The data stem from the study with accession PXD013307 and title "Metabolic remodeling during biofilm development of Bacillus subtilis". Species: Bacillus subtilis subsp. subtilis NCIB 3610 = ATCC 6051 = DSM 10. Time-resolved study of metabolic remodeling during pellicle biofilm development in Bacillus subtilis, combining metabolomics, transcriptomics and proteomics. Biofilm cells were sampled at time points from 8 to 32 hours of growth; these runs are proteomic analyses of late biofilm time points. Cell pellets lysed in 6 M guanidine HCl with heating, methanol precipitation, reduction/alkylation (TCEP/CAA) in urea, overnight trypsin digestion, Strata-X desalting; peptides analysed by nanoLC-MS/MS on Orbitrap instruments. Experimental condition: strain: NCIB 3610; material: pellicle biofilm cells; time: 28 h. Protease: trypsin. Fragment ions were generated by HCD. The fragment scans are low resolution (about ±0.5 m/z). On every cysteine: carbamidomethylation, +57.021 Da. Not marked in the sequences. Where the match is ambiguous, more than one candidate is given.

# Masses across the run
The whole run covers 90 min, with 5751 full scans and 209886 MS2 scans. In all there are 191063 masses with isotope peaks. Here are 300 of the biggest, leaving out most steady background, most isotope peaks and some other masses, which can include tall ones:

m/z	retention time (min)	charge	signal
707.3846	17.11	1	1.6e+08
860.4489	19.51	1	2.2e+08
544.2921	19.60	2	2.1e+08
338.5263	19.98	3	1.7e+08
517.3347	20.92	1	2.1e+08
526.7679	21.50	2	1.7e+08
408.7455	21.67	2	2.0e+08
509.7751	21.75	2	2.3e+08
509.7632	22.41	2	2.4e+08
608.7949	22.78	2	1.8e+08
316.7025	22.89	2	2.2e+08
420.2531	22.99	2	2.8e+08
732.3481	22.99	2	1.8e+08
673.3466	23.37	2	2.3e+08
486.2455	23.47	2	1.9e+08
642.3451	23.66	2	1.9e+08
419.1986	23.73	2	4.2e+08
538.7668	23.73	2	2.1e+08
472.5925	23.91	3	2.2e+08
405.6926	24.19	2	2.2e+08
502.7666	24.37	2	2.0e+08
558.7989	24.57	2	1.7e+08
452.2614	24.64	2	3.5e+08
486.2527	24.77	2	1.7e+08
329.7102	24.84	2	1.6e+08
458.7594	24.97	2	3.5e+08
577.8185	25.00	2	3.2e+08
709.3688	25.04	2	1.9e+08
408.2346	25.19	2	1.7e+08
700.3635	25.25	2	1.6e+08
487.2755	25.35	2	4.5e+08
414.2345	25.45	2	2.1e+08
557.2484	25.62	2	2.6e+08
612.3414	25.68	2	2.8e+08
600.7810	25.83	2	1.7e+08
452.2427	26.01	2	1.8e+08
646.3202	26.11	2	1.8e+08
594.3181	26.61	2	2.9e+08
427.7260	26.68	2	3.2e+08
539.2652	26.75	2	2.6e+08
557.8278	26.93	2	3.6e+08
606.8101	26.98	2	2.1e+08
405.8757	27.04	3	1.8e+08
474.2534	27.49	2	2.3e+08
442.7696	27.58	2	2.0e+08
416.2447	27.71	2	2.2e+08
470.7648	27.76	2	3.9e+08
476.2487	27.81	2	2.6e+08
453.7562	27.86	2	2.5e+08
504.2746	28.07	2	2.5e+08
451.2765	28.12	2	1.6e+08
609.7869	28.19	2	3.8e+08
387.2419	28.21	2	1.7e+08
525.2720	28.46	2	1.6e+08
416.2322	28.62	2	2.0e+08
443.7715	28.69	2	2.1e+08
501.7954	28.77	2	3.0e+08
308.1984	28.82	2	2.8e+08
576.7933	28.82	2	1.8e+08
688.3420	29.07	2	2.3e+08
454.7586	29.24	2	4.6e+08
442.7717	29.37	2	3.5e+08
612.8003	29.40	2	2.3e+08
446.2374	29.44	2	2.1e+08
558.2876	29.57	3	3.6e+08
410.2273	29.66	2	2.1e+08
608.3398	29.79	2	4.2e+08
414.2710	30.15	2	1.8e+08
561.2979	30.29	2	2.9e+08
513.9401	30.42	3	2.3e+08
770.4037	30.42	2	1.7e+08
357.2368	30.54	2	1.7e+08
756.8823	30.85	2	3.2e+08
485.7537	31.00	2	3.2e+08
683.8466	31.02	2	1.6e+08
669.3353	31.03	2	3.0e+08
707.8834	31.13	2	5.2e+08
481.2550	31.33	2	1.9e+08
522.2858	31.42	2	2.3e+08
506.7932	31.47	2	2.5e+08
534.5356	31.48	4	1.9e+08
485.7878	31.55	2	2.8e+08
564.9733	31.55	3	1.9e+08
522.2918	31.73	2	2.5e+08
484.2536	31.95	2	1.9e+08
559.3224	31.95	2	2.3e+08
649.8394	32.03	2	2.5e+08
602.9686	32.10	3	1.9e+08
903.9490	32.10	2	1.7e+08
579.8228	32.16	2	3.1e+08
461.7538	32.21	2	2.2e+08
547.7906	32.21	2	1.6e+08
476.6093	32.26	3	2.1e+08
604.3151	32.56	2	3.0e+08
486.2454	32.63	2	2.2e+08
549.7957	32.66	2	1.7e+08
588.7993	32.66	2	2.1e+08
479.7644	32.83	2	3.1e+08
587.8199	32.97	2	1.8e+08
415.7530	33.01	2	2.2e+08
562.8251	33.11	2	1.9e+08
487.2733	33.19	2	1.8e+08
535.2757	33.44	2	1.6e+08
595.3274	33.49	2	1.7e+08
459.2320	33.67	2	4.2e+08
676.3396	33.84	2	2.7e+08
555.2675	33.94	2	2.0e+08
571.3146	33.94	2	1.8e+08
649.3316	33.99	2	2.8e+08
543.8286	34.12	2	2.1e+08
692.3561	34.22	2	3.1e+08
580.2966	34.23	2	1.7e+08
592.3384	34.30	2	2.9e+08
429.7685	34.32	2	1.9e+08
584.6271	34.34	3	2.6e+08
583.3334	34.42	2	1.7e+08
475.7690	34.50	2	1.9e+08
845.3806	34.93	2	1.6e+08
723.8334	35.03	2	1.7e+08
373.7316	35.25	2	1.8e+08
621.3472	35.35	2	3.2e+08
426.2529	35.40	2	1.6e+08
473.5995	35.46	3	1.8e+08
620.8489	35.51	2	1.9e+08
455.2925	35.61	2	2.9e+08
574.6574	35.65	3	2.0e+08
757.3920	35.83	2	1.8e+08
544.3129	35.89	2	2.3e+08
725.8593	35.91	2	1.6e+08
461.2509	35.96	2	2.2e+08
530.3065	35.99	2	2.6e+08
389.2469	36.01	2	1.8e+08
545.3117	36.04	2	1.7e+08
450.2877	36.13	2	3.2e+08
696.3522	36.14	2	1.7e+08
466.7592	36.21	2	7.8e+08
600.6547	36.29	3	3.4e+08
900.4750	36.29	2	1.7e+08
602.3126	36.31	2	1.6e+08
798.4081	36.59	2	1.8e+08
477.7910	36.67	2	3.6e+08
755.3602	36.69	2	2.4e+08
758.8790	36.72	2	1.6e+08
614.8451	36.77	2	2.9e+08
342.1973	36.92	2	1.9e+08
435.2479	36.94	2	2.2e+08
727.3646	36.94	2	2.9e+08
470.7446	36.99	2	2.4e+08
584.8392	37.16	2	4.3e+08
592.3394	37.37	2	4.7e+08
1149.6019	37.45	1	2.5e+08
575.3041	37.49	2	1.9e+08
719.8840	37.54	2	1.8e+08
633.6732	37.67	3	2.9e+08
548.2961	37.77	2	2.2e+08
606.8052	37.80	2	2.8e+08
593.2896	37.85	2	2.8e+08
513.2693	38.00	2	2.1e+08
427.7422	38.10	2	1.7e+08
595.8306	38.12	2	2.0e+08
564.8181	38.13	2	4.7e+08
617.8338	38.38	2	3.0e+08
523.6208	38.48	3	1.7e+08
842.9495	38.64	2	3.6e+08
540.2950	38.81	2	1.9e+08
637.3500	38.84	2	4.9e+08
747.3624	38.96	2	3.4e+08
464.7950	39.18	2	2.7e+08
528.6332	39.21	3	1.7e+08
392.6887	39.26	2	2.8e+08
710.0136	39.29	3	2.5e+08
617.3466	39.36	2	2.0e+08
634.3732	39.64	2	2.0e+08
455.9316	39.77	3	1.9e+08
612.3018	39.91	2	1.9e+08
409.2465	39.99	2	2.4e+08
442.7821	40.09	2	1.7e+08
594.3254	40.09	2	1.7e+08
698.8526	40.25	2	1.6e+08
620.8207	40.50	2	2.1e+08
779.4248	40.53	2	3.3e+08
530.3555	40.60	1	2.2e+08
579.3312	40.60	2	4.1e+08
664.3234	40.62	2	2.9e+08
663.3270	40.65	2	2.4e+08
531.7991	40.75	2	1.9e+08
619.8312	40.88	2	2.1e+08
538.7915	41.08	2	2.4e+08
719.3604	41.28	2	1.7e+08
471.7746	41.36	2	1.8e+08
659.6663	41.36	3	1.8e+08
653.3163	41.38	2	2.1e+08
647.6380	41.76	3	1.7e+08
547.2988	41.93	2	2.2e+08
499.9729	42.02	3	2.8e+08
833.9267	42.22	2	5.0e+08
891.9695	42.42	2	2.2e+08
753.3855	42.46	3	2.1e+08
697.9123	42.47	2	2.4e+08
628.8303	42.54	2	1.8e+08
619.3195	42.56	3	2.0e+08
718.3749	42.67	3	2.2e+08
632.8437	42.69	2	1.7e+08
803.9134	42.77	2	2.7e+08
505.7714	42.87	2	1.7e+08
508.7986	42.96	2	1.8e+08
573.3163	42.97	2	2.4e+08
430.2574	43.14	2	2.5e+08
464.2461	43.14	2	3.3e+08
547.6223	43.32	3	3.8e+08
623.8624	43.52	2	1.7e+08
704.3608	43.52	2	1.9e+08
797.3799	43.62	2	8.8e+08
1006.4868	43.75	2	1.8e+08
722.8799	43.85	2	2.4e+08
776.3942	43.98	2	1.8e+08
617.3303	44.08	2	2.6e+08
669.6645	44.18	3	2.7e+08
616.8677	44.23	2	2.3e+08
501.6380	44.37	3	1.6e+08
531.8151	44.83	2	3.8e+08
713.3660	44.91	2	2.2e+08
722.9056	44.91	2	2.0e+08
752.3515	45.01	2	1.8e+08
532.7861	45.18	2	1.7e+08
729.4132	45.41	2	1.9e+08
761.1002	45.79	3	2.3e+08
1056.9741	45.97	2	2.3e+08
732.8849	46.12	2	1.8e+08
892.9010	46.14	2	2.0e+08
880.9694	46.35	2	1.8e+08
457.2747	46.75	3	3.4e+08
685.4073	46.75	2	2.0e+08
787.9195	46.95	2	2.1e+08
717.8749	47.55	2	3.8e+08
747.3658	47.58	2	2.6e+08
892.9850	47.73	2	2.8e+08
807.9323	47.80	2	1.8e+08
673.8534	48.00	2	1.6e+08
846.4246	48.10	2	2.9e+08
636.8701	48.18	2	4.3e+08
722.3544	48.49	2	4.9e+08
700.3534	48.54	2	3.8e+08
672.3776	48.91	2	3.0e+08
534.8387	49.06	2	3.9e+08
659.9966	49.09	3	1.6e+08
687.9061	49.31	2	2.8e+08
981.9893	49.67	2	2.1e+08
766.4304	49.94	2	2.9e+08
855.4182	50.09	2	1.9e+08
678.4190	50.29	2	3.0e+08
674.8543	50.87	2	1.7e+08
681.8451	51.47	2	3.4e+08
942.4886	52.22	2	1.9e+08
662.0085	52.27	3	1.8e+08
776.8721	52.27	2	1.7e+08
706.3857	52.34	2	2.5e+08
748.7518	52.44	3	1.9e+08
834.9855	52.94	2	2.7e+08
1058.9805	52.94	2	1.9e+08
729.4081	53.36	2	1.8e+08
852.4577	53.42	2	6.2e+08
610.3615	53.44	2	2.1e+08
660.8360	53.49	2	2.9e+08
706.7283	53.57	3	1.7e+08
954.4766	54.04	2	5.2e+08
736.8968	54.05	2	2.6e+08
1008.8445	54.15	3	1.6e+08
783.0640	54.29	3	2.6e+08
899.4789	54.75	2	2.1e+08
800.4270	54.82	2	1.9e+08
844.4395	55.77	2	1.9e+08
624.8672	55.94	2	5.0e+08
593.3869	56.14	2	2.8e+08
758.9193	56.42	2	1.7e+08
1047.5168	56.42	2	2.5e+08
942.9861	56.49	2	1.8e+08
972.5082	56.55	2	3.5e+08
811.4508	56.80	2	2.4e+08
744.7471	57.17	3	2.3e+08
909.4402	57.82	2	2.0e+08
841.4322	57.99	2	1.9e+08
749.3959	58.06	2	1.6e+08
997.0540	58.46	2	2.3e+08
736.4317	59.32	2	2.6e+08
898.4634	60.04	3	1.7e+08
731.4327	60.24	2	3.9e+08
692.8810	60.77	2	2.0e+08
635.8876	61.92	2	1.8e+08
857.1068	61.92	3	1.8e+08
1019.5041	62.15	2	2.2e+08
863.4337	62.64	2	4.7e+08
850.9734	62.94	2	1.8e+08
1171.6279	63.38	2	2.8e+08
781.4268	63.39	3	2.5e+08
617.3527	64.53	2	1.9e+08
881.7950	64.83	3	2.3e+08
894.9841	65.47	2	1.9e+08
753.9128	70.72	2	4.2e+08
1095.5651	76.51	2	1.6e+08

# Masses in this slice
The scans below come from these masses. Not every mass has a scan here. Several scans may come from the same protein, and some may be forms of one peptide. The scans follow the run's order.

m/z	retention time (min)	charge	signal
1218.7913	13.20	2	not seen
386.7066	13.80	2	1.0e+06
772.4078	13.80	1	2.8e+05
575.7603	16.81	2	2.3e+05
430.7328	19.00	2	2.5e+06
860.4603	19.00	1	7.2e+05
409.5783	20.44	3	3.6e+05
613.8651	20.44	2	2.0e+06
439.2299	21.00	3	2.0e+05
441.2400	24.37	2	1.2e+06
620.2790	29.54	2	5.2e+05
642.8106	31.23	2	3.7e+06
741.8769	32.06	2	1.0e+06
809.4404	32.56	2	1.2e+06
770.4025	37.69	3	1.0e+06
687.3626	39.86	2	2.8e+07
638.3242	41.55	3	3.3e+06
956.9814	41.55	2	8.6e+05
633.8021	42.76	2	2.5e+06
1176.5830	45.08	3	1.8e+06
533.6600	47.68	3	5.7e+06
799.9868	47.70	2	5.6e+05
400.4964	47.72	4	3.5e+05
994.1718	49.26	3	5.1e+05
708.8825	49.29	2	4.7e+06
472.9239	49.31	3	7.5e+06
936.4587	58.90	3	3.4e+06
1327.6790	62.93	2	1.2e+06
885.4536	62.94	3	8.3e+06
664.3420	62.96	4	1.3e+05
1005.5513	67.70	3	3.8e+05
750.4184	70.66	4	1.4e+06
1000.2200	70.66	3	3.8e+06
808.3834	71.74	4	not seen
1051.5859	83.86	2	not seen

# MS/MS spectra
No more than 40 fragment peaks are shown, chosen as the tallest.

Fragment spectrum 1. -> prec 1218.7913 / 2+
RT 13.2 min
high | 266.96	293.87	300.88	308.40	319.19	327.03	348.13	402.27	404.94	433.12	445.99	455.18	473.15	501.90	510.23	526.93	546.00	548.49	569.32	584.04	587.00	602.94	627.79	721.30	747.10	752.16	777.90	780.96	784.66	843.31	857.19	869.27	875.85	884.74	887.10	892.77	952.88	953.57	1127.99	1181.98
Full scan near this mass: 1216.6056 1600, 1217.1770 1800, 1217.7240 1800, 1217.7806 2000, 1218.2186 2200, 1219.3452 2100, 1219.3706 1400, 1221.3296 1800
Peaks accounted for: none made
Peptide call: none found

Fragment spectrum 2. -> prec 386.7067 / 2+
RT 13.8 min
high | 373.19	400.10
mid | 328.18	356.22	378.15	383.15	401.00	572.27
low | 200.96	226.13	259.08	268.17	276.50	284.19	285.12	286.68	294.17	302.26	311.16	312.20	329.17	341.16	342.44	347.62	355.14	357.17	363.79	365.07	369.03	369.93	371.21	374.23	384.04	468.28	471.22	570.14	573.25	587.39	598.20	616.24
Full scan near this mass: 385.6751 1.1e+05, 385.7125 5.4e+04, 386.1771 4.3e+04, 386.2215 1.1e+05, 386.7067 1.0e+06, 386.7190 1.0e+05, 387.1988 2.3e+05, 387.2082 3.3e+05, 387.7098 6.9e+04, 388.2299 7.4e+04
Peaks accounted for: 259.08 (y2-NH3), 268.17 (b3-NH3), 285.12 (b3), 355.14 (y3-H2O), 356.22 (y3-NH3), 373.19 (y3), 374.23 (y3 M+1), 383.15 (b4-NH3), 384.04 (b4-NH3 M+1), 400.10 (b4), 401.00 (b4 M+1), 616.24 (y6)
Peptide call: RGADPTR
Match probability: 99%
Next best: none
Protein: Probable NADH-dependent flavin oxidoreductase YqiG (yqiG, P54524)

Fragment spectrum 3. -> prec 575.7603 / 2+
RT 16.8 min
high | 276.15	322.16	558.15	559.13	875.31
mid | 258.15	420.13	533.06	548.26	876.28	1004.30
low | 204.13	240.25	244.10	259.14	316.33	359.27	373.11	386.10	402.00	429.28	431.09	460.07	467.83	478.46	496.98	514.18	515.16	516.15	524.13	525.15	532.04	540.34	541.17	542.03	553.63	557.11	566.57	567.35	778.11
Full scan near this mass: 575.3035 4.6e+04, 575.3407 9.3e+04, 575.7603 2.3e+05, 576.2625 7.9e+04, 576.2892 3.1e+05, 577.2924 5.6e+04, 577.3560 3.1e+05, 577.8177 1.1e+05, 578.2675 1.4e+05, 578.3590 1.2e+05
Peaks accounted for: 258.15 (y2-H2O), 276.15 (y2), 373.11 (b3), 460.07 (y4-H2O), 467.83 (y8++), 525.15 (y9++), 559.13 (b4), 875.31 (b8), 876.28 (b8 M+1), 1004.30 (b9)
Peptide call: TDRWGGSDEK
Match probability: 99%
Next best: none
Protein: Probable NADH-dependent flavin oxidoreductase YqiG (yqiG, P54524)

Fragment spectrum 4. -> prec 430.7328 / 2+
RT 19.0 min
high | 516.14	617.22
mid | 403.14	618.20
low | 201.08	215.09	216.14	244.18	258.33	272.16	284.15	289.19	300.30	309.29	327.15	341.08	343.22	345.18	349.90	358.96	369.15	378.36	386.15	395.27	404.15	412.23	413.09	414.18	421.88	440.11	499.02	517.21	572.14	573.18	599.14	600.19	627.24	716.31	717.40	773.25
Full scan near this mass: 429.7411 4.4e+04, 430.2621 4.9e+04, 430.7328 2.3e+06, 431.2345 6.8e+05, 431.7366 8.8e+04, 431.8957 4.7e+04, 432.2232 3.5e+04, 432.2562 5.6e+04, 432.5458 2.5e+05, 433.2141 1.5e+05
Peaks accounted for: 244.18 (b3), 272.16 (y2-NH3), 289.19 (y2), 309.29 (y5++), 327.15 (b4-H2O), 345.18 (b4), 386.15 (y3-NH3), 403.14 (y3), 404.15 (y3 M+1), 516.14 (y4), 517.21 (y4 M+1), 599.14 (y5-H2O), 600.19 (y5-NH3), 617.22 (y5), 618.20 (y5 M+1), 716.31 (y6), 717.40 (y6 M+1), 773.25 (y7)
Peptide call: SGVTINNR
Match probability: 99%
Next best: none
Protein: Probable NADH-dependent flavin oxidoreductase YqiG (yqiG, P54524)

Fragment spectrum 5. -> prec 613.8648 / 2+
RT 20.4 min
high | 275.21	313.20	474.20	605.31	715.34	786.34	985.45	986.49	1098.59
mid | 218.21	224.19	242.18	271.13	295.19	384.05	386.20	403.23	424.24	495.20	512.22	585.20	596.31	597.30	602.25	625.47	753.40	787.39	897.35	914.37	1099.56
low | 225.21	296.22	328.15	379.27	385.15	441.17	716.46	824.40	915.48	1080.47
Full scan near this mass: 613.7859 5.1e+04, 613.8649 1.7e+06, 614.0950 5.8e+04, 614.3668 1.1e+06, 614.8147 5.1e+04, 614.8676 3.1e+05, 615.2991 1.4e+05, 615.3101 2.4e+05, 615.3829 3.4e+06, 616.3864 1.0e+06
Peaks accounted for: 218.21 (y2), 224.19 (b2-H2O), 242.18 (b2), 275.21 (y3), 295.19 (b3-H2O), 313.20 (b3), 386.20 (y4-NH3), 403.23 (y4), 424.24 (b4-NH3), 441.17 (b4), 474.20 (y5), 495.20 (b5-NH3), 512.22 (b5), 585.20 (y6-NH3), 602.25 (y6), 625.47 (b6), 715.34 (y7), 716.46 (y7 M+1), 753.40 (b7), 786.34 (y8), 787.39 (y8 M+1), 824.40 (b8), 914.37 (y9), 915.48 (y9 M+1), 985.45 (y10), 986.49 (y10 M+1), 1080.47 (b11), 1098.59 (y11), 1099.56 (y11 M+1)
Peptide call: KLAQAIQAQGAK
Match probability: 99%
Next best: none
Protein: Probable NADH-dependent flavin oxidoreductase YqiG (yqiG, P54524)

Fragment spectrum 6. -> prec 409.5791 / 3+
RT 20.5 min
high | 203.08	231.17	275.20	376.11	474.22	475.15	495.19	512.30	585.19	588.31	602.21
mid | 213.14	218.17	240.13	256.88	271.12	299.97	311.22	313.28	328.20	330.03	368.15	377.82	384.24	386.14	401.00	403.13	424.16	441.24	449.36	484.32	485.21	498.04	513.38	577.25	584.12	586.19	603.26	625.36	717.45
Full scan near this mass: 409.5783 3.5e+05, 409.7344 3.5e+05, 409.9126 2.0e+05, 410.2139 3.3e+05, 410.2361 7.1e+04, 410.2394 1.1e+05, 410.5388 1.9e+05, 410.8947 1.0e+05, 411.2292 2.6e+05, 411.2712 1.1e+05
The same neutral mass as scan 5, at another charge and at about the same time. Shared peaks include scan 5's b4, b5, b6, y2, y3, y4, y5 and y6.
Peaks accounted for: 218.17 (y2), 256.88 (b5++), 275.20 (y3), 313.28 (b3 or b6++), 386.14 (y4-NH3), 403.13 (y4), 441.24 (b4), 474.22 (y5), 512.30 (b5), 513.38 (b5 M+1), 602.21 (y6), 603.26 (y6 M+1), 625.36 (b6)
Peptide call: KLAQAIQAQGAK
Match probability: 99%
Next best: none
Protein: Probable NADH-dependent flavin oxidoreductase YqiG (yqiG, P54524)

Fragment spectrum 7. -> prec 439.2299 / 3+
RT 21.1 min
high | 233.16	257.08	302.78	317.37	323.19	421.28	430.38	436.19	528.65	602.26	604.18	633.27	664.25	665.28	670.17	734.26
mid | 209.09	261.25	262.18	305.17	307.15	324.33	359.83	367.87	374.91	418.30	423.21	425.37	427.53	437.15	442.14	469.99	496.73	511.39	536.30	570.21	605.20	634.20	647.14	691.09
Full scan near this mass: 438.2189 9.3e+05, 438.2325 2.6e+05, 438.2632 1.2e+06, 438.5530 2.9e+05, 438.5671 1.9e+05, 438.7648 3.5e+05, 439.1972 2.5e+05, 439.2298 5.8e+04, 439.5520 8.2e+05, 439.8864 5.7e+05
Peaks accounted for: none made
Peptide call: no reliable match

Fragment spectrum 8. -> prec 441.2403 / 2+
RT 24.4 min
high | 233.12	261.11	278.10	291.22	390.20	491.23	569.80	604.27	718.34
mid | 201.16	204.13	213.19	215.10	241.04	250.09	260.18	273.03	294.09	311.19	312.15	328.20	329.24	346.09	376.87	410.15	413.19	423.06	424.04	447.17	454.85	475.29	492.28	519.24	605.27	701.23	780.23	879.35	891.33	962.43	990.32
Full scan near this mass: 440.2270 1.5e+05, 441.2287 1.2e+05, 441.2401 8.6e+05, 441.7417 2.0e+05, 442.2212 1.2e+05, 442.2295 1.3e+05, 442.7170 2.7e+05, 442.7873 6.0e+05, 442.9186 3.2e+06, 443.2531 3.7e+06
Peaks accounted for: 204.13 (y2), 250.09 (a2), 261.11 (b2-NH3), 273.03 (y3-H2O), 278.10 (b2), 291.22 (y3), 390.20 (y4), 491.23 (y5), 604.27 (y6), 605.27 (y6 M+1), 718.34 (y7)
Peptide call: YNITVSGK
Match probability: 99%
Next best: none
Protein: Uncharacterized protein YlqB (ylqB, O31737)

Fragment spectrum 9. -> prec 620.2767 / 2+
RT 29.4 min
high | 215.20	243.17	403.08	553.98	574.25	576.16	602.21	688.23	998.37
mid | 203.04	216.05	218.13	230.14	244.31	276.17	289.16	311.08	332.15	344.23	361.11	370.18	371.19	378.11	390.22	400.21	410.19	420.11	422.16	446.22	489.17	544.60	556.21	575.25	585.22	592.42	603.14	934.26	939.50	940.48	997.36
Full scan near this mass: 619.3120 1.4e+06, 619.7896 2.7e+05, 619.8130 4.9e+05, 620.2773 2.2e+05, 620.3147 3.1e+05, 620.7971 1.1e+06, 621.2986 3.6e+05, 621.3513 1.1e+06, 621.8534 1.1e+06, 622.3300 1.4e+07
Peaks accounted for: none made
Peptide call: unassigned

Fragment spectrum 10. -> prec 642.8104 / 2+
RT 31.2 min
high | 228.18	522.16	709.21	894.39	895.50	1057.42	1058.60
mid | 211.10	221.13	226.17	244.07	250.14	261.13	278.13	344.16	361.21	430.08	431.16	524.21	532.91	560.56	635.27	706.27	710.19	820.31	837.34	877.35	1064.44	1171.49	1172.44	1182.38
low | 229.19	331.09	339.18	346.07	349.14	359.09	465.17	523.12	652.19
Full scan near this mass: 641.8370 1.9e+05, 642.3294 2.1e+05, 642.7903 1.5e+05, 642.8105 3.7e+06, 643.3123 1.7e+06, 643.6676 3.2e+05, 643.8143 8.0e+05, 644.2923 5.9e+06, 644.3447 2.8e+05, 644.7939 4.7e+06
Peaks accounted for: 211.10 (b2-NH3), 228.18 (b2), 344.16 (y2-NH3), 361.21 (y2), 430.08 (b4-H2O), 524.21 (y3), 635.27 (y4-NH3), 652.19 (y4), 709.21 (y5), 710.19 (y5 M+1), 820.31 (y6-NH3), 837.34 (y6), 877.35 (y7-NH3), 894.39 (y7), 895.50 (y7 M+1), 1057.42 (y8), 1058.60 (y8 M+1), 1171.49 (y9), 1172.44 (y9 M+1)
Peptide call: INYGQGQYWR
Match probability: 99%
Next best: none
Protein: Uncharacterized protein YlqB (ylqB, O31737)

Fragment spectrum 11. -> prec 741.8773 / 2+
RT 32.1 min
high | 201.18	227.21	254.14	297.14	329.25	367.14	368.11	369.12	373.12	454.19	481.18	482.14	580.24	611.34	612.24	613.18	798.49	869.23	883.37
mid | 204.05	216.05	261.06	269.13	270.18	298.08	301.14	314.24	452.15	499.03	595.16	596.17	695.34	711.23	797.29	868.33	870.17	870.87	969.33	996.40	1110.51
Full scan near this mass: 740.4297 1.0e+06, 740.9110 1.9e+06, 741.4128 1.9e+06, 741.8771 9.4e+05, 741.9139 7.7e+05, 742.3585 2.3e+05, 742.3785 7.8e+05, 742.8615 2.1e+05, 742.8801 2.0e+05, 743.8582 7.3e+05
Peaks accounted for: 204.05 (y2), 254.14 (b3-H2O), 367.14 (y3), 373.12 (b4), 499.03 (y10++), 580.24 (y6), 695.34 (y7), 883.37 (y9), 996.40 (y10), 1110.51 (y11)
Peptide call: ASITNISTDGGVYGK
Match probability: 99%
Next best: none
Protein: Uncharacterized protein YlqB (ylqB, O31737)

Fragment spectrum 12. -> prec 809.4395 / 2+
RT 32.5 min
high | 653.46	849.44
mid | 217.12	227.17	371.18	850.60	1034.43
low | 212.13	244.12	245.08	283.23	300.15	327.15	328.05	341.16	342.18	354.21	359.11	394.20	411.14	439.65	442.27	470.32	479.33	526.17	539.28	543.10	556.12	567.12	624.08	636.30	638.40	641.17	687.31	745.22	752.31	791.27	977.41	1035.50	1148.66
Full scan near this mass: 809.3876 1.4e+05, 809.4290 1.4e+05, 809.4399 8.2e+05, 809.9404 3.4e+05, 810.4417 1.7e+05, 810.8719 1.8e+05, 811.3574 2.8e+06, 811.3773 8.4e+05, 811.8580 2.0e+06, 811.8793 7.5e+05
Peaks accounted for: 227.17 (b2), 342.18 (b3), 354.21 (y3-NH3), 371.18 (y3), 470.32 (b4), 539.28 (y5-NH3), 567.12 (b5-NH3), 636.30 (y6-NH3), 641.17 (b6), 653.46 (y6), 752.31 (y7 or b7-NH3), 849.44 (y8), 850.60 (y8 M+1), 977.41 (y9), 1034.43 (y10), 1035.50 (y10 M+1), 1148.66 (y11)
Peptide call: LLDQNGQPVPNAPVR
Match probability: 99%
Next best: none
Protein: Uncharacterized protein YlqB (ylqB, O31737)

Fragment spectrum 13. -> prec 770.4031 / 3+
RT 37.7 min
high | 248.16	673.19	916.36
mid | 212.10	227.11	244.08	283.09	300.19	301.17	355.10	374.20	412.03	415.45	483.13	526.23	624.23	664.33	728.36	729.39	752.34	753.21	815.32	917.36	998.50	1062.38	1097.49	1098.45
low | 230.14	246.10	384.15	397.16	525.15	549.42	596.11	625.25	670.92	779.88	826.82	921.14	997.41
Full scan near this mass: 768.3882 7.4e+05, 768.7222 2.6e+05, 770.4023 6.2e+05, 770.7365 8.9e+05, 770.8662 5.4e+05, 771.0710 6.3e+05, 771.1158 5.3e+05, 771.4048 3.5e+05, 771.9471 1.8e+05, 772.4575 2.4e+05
Peaks accounted for: 227.11 (b2), 230.14 (y2-H2O), 248.16 (y2), 483.13 (y8++ or b9++), 673.19 (y12++ or b13++), 752.34 (b7-NH3), 1062.38 (y9 or b10)
Peptide call: LLDQNGQPVPNAPVRFEADTK
Match probability: 90%
Next best: none
Protein: Uncharacterized protein YlqB (ylqB, O31737)

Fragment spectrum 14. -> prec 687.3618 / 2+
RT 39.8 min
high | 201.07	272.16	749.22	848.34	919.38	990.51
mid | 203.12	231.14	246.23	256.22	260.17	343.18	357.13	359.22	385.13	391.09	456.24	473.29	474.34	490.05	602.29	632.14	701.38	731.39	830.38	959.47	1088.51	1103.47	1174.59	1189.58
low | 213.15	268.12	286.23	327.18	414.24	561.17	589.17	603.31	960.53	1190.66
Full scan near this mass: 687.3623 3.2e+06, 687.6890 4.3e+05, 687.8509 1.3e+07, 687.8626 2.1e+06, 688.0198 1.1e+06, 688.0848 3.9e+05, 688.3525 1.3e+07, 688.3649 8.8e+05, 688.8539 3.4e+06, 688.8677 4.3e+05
Peaks accounted for: 246.23 (y2), 268.12 (b3-H2O), 286.23 (b3), 359.22 (y3), 456.24 (y4-NH3), 473.29 (y4), 602.29 (y5), 701.38 (y6), 830.38 (y7), 959.47 (y8), 960.53 (y8 M+1), 1088.51 (y9), 1189.58 (y10), 1190.66 (y10 M+1)
Peptide call: ALTEEEVENIVK
Match probability: 99%
Next best: none
Protein: Probable NADH-dependent flavin oxidoreductase YqiG (yqiG, P54524)

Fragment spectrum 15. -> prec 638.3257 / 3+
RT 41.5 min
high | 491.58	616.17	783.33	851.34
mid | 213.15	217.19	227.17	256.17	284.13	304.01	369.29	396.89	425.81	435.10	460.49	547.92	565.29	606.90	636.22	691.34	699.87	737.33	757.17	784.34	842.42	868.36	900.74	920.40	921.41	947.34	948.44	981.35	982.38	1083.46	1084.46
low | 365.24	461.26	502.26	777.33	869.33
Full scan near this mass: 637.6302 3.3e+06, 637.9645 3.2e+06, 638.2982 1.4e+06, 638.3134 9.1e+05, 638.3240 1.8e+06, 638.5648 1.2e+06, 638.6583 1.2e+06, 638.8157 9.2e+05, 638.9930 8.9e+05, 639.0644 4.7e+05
Peaks accounted for: 213.15 (b2), 565.29 (y4), 636.22 (y5), 757.17 (y12++), 783.33 (y6), 784.34 (y6 M+1), 851.34 (y14++), 900.74 (y15++), 920.40 (y7), 1083.46 (y8)
Peptide call: LVSTDNSLYHFAYQVR
Match probability: 99%
Next best: none
Protein: Uncharacterized protein YlqB (ylqB, O31737)

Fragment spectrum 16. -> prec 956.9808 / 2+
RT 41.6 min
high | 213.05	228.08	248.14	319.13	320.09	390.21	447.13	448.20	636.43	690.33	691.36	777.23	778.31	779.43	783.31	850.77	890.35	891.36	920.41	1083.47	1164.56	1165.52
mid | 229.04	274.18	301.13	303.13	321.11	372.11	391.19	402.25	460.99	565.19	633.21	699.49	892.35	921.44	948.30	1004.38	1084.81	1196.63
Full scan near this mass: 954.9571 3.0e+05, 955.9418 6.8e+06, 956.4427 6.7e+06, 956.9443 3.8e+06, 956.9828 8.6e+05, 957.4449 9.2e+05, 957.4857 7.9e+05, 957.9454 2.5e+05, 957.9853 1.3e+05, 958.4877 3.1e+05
Same neutral mass as scan 15, in a different charge state and at about the same time. Recurring here: scan 15's b2, y4, y5, y6, y7 and y8.
Peaks accounted for: 213.05 (b2), 274.18 (y2), 402.25 (y3), 565.19 (y4), 636.43 (y5), 699.49 (y11++), 783.31 (y6), 850.77 (y14++), 920.41 (y7), 921.44 (y7 M+1), 1083.47 (y8), 1196.63 (y9)
Peptide call: LVSTDNSLYHFAYQVR
Match probability: 99%
Next best: none
Protein: Uncharacterized protein YlqB (ylqB, O31737)

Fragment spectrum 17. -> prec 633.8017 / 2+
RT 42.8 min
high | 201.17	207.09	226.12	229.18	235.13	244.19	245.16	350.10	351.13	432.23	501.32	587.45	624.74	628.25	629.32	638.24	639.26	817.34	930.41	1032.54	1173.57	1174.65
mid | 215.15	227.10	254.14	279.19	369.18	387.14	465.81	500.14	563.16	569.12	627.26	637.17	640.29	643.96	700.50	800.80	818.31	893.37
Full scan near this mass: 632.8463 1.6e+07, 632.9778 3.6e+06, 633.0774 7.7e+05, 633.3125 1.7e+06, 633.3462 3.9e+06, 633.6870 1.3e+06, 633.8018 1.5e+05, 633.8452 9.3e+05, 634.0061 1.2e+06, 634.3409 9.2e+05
Peaks accounted for: none made
Peptide call: no confident match

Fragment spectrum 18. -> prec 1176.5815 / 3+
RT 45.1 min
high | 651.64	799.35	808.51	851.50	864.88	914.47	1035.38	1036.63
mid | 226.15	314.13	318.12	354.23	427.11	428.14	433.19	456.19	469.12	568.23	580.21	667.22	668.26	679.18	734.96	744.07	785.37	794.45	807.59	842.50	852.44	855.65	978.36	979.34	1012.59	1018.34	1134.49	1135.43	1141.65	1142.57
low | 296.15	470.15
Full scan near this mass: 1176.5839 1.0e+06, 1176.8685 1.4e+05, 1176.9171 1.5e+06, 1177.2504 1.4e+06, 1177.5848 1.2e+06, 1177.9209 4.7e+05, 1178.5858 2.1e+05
Peaks accounted for: 318.12 (y3), 433.19 (y4), 580.21 (y5), 651.64 (b12++), 679.18 (y6), 785.37 (b7), 794.45 (y7), 842.50 (b8 or y16-H2O++), 851.50 (y16++), 864.88 (b16++), 978.36 (y9), 1012.59 (b10), 1035.38 (y10), 1134.49 (y11), 1141.65 (b11)
Peptide call: AVVQIHHGGIECPSELVPQQDVVGPSDVFDNGK
Match probability: 99%
Next best: none
Protein: Probable NADH-dependent flavin oxidoreductase YqiG (yqiG, P54524)

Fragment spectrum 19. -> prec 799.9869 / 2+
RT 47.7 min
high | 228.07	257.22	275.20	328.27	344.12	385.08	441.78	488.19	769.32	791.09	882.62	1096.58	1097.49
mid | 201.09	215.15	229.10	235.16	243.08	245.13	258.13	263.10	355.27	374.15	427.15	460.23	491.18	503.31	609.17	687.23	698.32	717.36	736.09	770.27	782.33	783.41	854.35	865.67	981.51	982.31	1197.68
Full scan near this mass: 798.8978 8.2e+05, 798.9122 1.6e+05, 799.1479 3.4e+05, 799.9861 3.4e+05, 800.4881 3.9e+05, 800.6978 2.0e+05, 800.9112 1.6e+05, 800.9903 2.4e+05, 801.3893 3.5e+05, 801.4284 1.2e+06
Peaks accounted for: 257.22 (y2-H2O), 275.20 (y2), 374.15 (y3), 385.08 (b7++), 441.78 (b8++), 460.23 (a4), 488.19 (b4), 503.31 (y4), 698.32 (b6), 717.36 (y6), 769.32 (b7), 770.27 (b7 M+1), 791.09 (p-H2O++), 882.62 (b8), 981.51 (b9), 1096.58 (b10), 1097.49 (b10 M+1)
Peptide call: RLAFPLAIVDEVKK
Match probability: 99%
Next best: none
Protein: Probable NADH-dependent flavin oxidoreductase YqiG (yqiG, P54524)

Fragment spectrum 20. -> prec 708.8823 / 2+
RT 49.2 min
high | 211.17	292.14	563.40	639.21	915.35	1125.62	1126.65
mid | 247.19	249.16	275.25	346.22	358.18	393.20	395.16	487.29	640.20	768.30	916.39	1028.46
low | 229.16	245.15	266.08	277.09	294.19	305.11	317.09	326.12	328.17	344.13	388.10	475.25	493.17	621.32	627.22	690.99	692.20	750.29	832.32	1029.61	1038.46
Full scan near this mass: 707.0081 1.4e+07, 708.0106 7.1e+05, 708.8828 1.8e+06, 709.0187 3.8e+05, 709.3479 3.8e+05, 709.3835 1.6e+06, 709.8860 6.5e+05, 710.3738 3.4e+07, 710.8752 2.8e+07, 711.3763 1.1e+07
Peaks accounted for: 277.09 (y2-NH3), 292.14 (b2), 294.19 (y2), 395.16 (y3), 563.40 (y9++), 639.21 (y5), 640.20 (y5 M+1), 750.29 (y6-H2O), 768.30 (y6), 915.35 (y7), 916.39 (y7 M+1), 1028.46 (y8), 1029.61 (y8 M+1), 1125.62 (y9), 1126.65 (y9 M+1)
Peptide call: YKPLFEPFTFK
Match probability: 99%
Next best: none
Protein: Probable NADH-dependent flavin oxidoreductase YqiG (yqiG, P54524)

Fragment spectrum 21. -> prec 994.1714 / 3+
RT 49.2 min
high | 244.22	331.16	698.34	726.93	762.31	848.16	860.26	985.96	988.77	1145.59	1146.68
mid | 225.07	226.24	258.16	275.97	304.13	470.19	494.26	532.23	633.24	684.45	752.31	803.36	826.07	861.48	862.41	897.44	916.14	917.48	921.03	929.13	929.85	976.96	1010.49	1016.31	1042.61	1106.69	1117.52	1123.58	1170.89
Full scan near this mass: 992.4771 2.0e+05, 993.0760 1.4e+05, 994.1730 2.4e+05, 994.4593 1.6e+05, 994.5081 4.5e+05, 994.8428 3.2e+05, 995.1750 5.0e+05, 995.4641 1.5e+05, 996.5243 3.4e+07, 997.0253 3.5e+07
Peaks accounted for: 244.22 (y2), 331.16 (y3), 470.19 (b4), 494.26 (y4), 698.34 (b13++), 726.93 (b14++), 752.31 (y6-NH3), 762.31 (b15++), 848.16 (b17++), 897.44 (y7), 917.48 (b9), 929.85 (b18++), 976.96 (b19-H2O++), 985.96 (b19++), 1010.49 (y8), 1042.61 (b20++), 1106.69 (b21++), 1117.52 (a11), 1123.58 (y9), 1145.59 (b11), 1146.68 (b11 M+1), 1170.89 (b22++)
Peptide call: RAIEAGFDGVEIHGANGYLIQQFYSPK
Match probability: 99%
Next best: none
Protein: Probable NADH-dependent flavin oxidoreductase YqiG (yqiG, P54524)

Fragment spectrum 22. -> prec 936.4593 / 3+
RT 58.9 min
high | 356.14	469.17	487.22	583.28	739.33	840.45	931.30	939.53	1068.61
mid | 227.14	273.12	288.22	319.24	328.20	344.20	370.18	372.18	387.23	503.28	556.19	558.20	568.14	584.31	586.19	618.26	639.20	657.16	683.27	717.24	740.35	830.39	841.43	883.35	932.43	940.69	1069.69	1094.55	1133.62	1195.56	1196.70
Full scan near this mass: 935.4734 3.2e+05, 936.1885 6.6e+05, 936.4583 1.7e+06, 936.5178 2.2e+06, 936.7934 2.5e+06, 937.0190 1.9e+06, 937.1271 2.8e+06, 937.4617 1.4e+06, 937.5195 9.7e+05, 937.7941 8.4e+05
Peaks accounted for: 319.24 (y3), 503.28 (y5), 556.19 (b5), 618.26 (y6), 717.24 (y7), 830.39 (y8), 883.35 (b8), 931.30 (y9), 932.43 (y9 M+1), 1094.55 (y10), 1195.56 (y11)
Peptide call: LSPEEPETPGLTMTETYTLVDALGDK
Match probability: 90%
Next best: none
Protein: Probable NADH-dependent flavin oxidoreductase YqiG (yqiG, P54524)

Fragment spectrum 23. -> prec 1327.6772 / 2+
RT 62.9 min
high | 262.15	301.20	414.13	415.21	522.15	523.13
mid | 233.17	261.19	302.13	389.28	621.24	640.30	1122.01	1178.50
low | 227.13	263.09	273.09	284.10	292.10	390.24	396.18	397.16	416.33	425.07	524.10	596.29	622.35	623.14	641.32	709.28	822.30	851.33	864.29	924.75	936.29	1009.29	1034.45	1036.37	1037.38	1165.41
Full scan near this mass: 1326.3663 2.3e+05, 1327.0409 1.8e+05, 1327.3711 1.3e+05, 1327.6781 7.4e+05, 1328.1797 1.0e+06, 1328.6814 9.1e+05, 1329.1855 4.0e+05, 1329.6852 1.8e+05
Peaks accounted for: 262.15 (y2), 273.09 (a2), 284.10 (b2-NH3), 301.20 (b2), 396.18 (b3-H2O), 414.13 (b3), 425.07 (y3), 522.15 (y4), 621.24 (y5), 640.30 (b5), 641.32 (b5 M+1), 709.28 (a6), 822.30 (a7), 864.29 (y7), 1036.37 (b8)
Peptide call: YHLPEPLWQAIVNTQGWVPYKD
Match probability: 90%
Next best: none
Protein: Probable NADH-dependent flavin oxidoreductase YqiG (yqiG, P54524)

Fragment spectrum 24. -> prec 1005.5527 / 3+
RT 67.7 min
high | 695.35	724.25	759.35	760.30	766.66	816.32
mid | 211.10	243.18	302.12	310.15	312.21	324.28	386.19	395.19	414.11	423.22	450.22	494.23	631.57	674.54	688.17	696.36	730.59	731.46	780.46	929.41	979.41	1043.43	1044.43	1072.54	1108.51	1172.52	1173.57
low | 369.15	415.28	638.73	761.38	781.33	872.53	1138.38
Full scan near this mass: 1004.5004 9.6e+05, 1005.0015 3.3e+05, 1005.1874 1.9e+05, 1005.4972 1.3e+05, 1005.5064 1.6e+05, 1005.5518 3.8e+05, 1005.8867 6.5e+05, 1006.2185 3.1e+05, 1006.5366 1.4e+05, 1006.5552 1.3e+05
Peaks accounted for: 310.15 (b3), 369.15 (b8++), 395.19 (a4), 423.22 (b4), 450.22 (y4), 494.23 (b5), 724.25 (b15++), 759.35 (y7), 760.30 (y7 M+1), 780.46 (b16++), 816.32 (b17++), 872.53 (y8), 929.41 (y9), 1043.43 (y10 or b21++), 1072.54 (b22++), 1172.52 (y11), 1173.57 (y11 M+1)
Peptide call: VPLIAVGSIHSADDALAVIENGIPLVAM[Oxidation]GR
Match probability: 90%
Next best: none
Protein: Probable NADH-dependent flavin oxidoreductase YqiG (yqiG, P54524)

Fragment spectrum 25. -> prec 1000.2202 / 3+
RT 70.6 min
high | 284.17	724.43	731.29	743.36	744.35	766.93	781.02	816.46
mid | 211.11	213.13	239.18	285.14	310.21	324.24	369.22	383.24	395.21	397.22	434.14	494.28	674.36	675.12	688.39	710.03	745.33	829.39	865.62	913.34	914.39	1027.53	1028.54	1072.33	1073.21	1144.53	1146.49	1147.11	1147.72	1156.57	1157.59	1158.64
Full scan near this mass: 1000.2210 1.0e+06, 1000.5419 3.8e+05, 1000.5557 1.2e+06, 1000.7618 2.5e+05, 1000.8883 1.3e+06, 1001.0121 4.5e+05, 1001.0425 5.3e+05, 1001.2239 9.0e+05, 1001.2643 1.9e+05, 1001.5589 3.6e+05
Compared with scan 24, the neutral mass is about 16.00 Da lighter. Recurring here: that scan's b3, b5, b8++ and b22++. Moved by the same mass: scan 24's y4 to 434.14, y7 to 743.36, y11 to 1156.57.
Peaks accounted for: 310.21 (b3), 369.22 (b8++), 395.21 (a4), 434.14 (y4), 494.28 (b5), 688.39 (b14++), 743.36 (y7), 744.35 (y7 M+1), 865.62 (b18++), 1027.53 (y10), 1072.33 (b22++), 1156.57 (y11)
Peptide call: VPLIAVGSIHSADDALAVIENGIPLVAMGR
Match probability: 90%
Next best: none
Protein: Probable NADH-dependent flavin oxidoreductase YqiG (yqiG, P54524)

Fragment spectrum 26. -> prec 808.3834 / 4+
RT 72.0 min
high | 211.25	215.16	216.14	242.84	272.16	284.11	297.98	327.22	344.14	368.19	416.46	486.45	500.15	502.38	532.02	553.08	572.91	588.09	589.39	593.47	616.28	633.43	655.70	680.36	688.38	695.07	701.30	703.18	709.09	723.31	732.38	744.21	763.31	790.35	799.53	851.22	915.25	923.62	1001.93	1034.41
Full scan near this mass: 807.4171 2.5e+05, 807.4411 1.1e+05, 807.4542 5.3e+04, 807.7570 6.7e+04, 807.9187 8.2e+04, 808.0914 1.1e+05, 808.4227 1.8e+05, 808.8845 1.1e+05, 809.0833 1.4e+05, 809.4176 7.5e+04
Peaks accounted for: none made
Peptide call: none found

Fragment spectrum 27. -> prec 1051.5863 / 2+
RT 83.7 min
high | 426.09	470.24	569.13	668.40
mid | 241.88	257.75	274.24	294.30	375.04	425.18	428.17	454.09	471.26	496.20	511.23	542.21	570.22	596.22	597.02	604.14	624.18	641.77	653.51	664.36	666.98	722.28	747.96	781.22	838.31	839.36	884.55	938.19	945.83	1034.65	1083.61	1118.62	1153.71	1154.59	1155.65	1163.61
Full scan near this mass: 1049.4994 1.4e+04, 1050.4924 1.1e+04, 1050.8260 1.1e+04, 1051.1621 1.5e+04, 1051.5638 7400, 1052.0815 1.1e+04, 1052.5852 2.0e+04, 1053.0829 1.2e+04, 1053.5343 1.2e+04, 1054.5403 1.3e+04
Peaks accounted for: none made
Peptide call: no reliable match

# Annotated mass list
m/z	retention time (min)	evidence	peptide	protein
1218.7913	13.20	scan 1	unknown	-
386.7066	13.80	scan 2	RGADPTR	yqiG
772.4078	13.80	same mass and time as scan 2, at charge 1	RGADPTR	yqiG
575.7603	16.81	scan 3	TDRWGGSDEK	yqiG
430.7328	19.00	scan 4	SGVTINNR	yqiG
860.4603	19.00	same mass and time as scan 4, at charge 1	SGVTINNR	yqiG
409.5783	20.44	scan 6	KLAQAIQAQGAK	yqiG
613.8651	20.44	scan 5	KLAQAIQAQGAK	yqiG
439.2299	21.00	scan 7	unknown	-
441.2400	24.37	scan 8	YNITVSGK	ylqB
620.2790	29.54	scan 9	unknown	-
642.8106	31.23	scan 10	INYGQGQYWR	ylqB
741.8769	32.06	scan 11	ASITNISTDGGVYGK	ylqB
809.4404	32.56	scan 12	LLDQNGQPVPNAPVR	ylqB
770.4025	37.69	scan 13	LLDQNGQPVPNAPVRFEADTK	ylqB
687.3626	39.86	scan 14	ALTEEEVENIVK	yqiG
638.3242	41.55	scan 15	LVSTDNSLYHFAYQVR	ylqB
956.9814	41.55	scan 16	LVSTDNSLYHFAYQVR	ylqB
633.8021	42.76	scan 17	unknown	-
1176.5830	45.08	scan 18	AVVQIHHGGIECPSELVPQQDVVGPSDVFDNGK	yqiG
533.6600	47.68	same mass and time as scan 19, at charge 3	RLAFPLAIVDEVKK	yqiG
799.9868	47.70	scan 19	RLAFPLAIVDEVKK	yqiG
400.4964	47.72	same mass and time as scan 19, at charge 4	RLAFPLAIVDEVKK	yqiG
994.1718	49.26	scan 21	RAIEAGFDGVEIHGANGYLIQQFYSPK	yqiG
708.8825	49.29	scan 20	YKPLFEPFTFK	yqiG
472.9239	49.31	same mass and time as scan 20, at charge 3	YKPLFEPFTFK	yqiG
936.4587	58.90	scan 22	LSPEEPETPGLTMTETYTLVDALGDK	yqiG
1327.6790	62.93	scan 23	YHLPEPLWQAIVNTQGWVPYKD	yqiG
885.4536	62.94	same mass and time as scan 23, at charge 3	YHLPEPLWQAIVNTQGWVPYKD	yqiG
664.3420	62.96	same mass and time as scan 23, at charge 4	YHLPEPLWQAIVNTQGWVPYKD	yqiG
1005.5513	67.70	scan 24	VPLIAVGSIHSADDALAVIENGIPLVAM[Oxidation]GR	yqiG
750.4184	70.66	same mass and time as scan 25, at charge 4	VPLIAVGSIHSADDALAVIENGIPLVAMGR	yqiG
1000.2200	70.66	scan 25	VPLIAVGSIHSADDALAVIENGIPLVAMGR	yqiG
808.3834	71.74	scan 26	unknown	-
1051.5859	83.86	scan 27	unknown	-

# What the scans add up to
- Scans 2, 3, 4, 5, 6, 14, 18, 19, 20, 21, 22, 23, 24 and 25: 12 peptides of Probable NADH-dependent flavin oxidoreductase YqiG (yqiG, P54524). These scans cover residues 5-23, 89-133, 138-149, 157-183, 188-211, 227-252, 270-276, 290-319 and 351-372 of its 372 residues.
- Scans 8, 10, 11, 12, 13, 15 and 16: 6 peptides of Uncharacterized protein YlqB (ylqB, O31737). These scans cover residues 34-58, 61-89 and 145-160 of its 161 residues.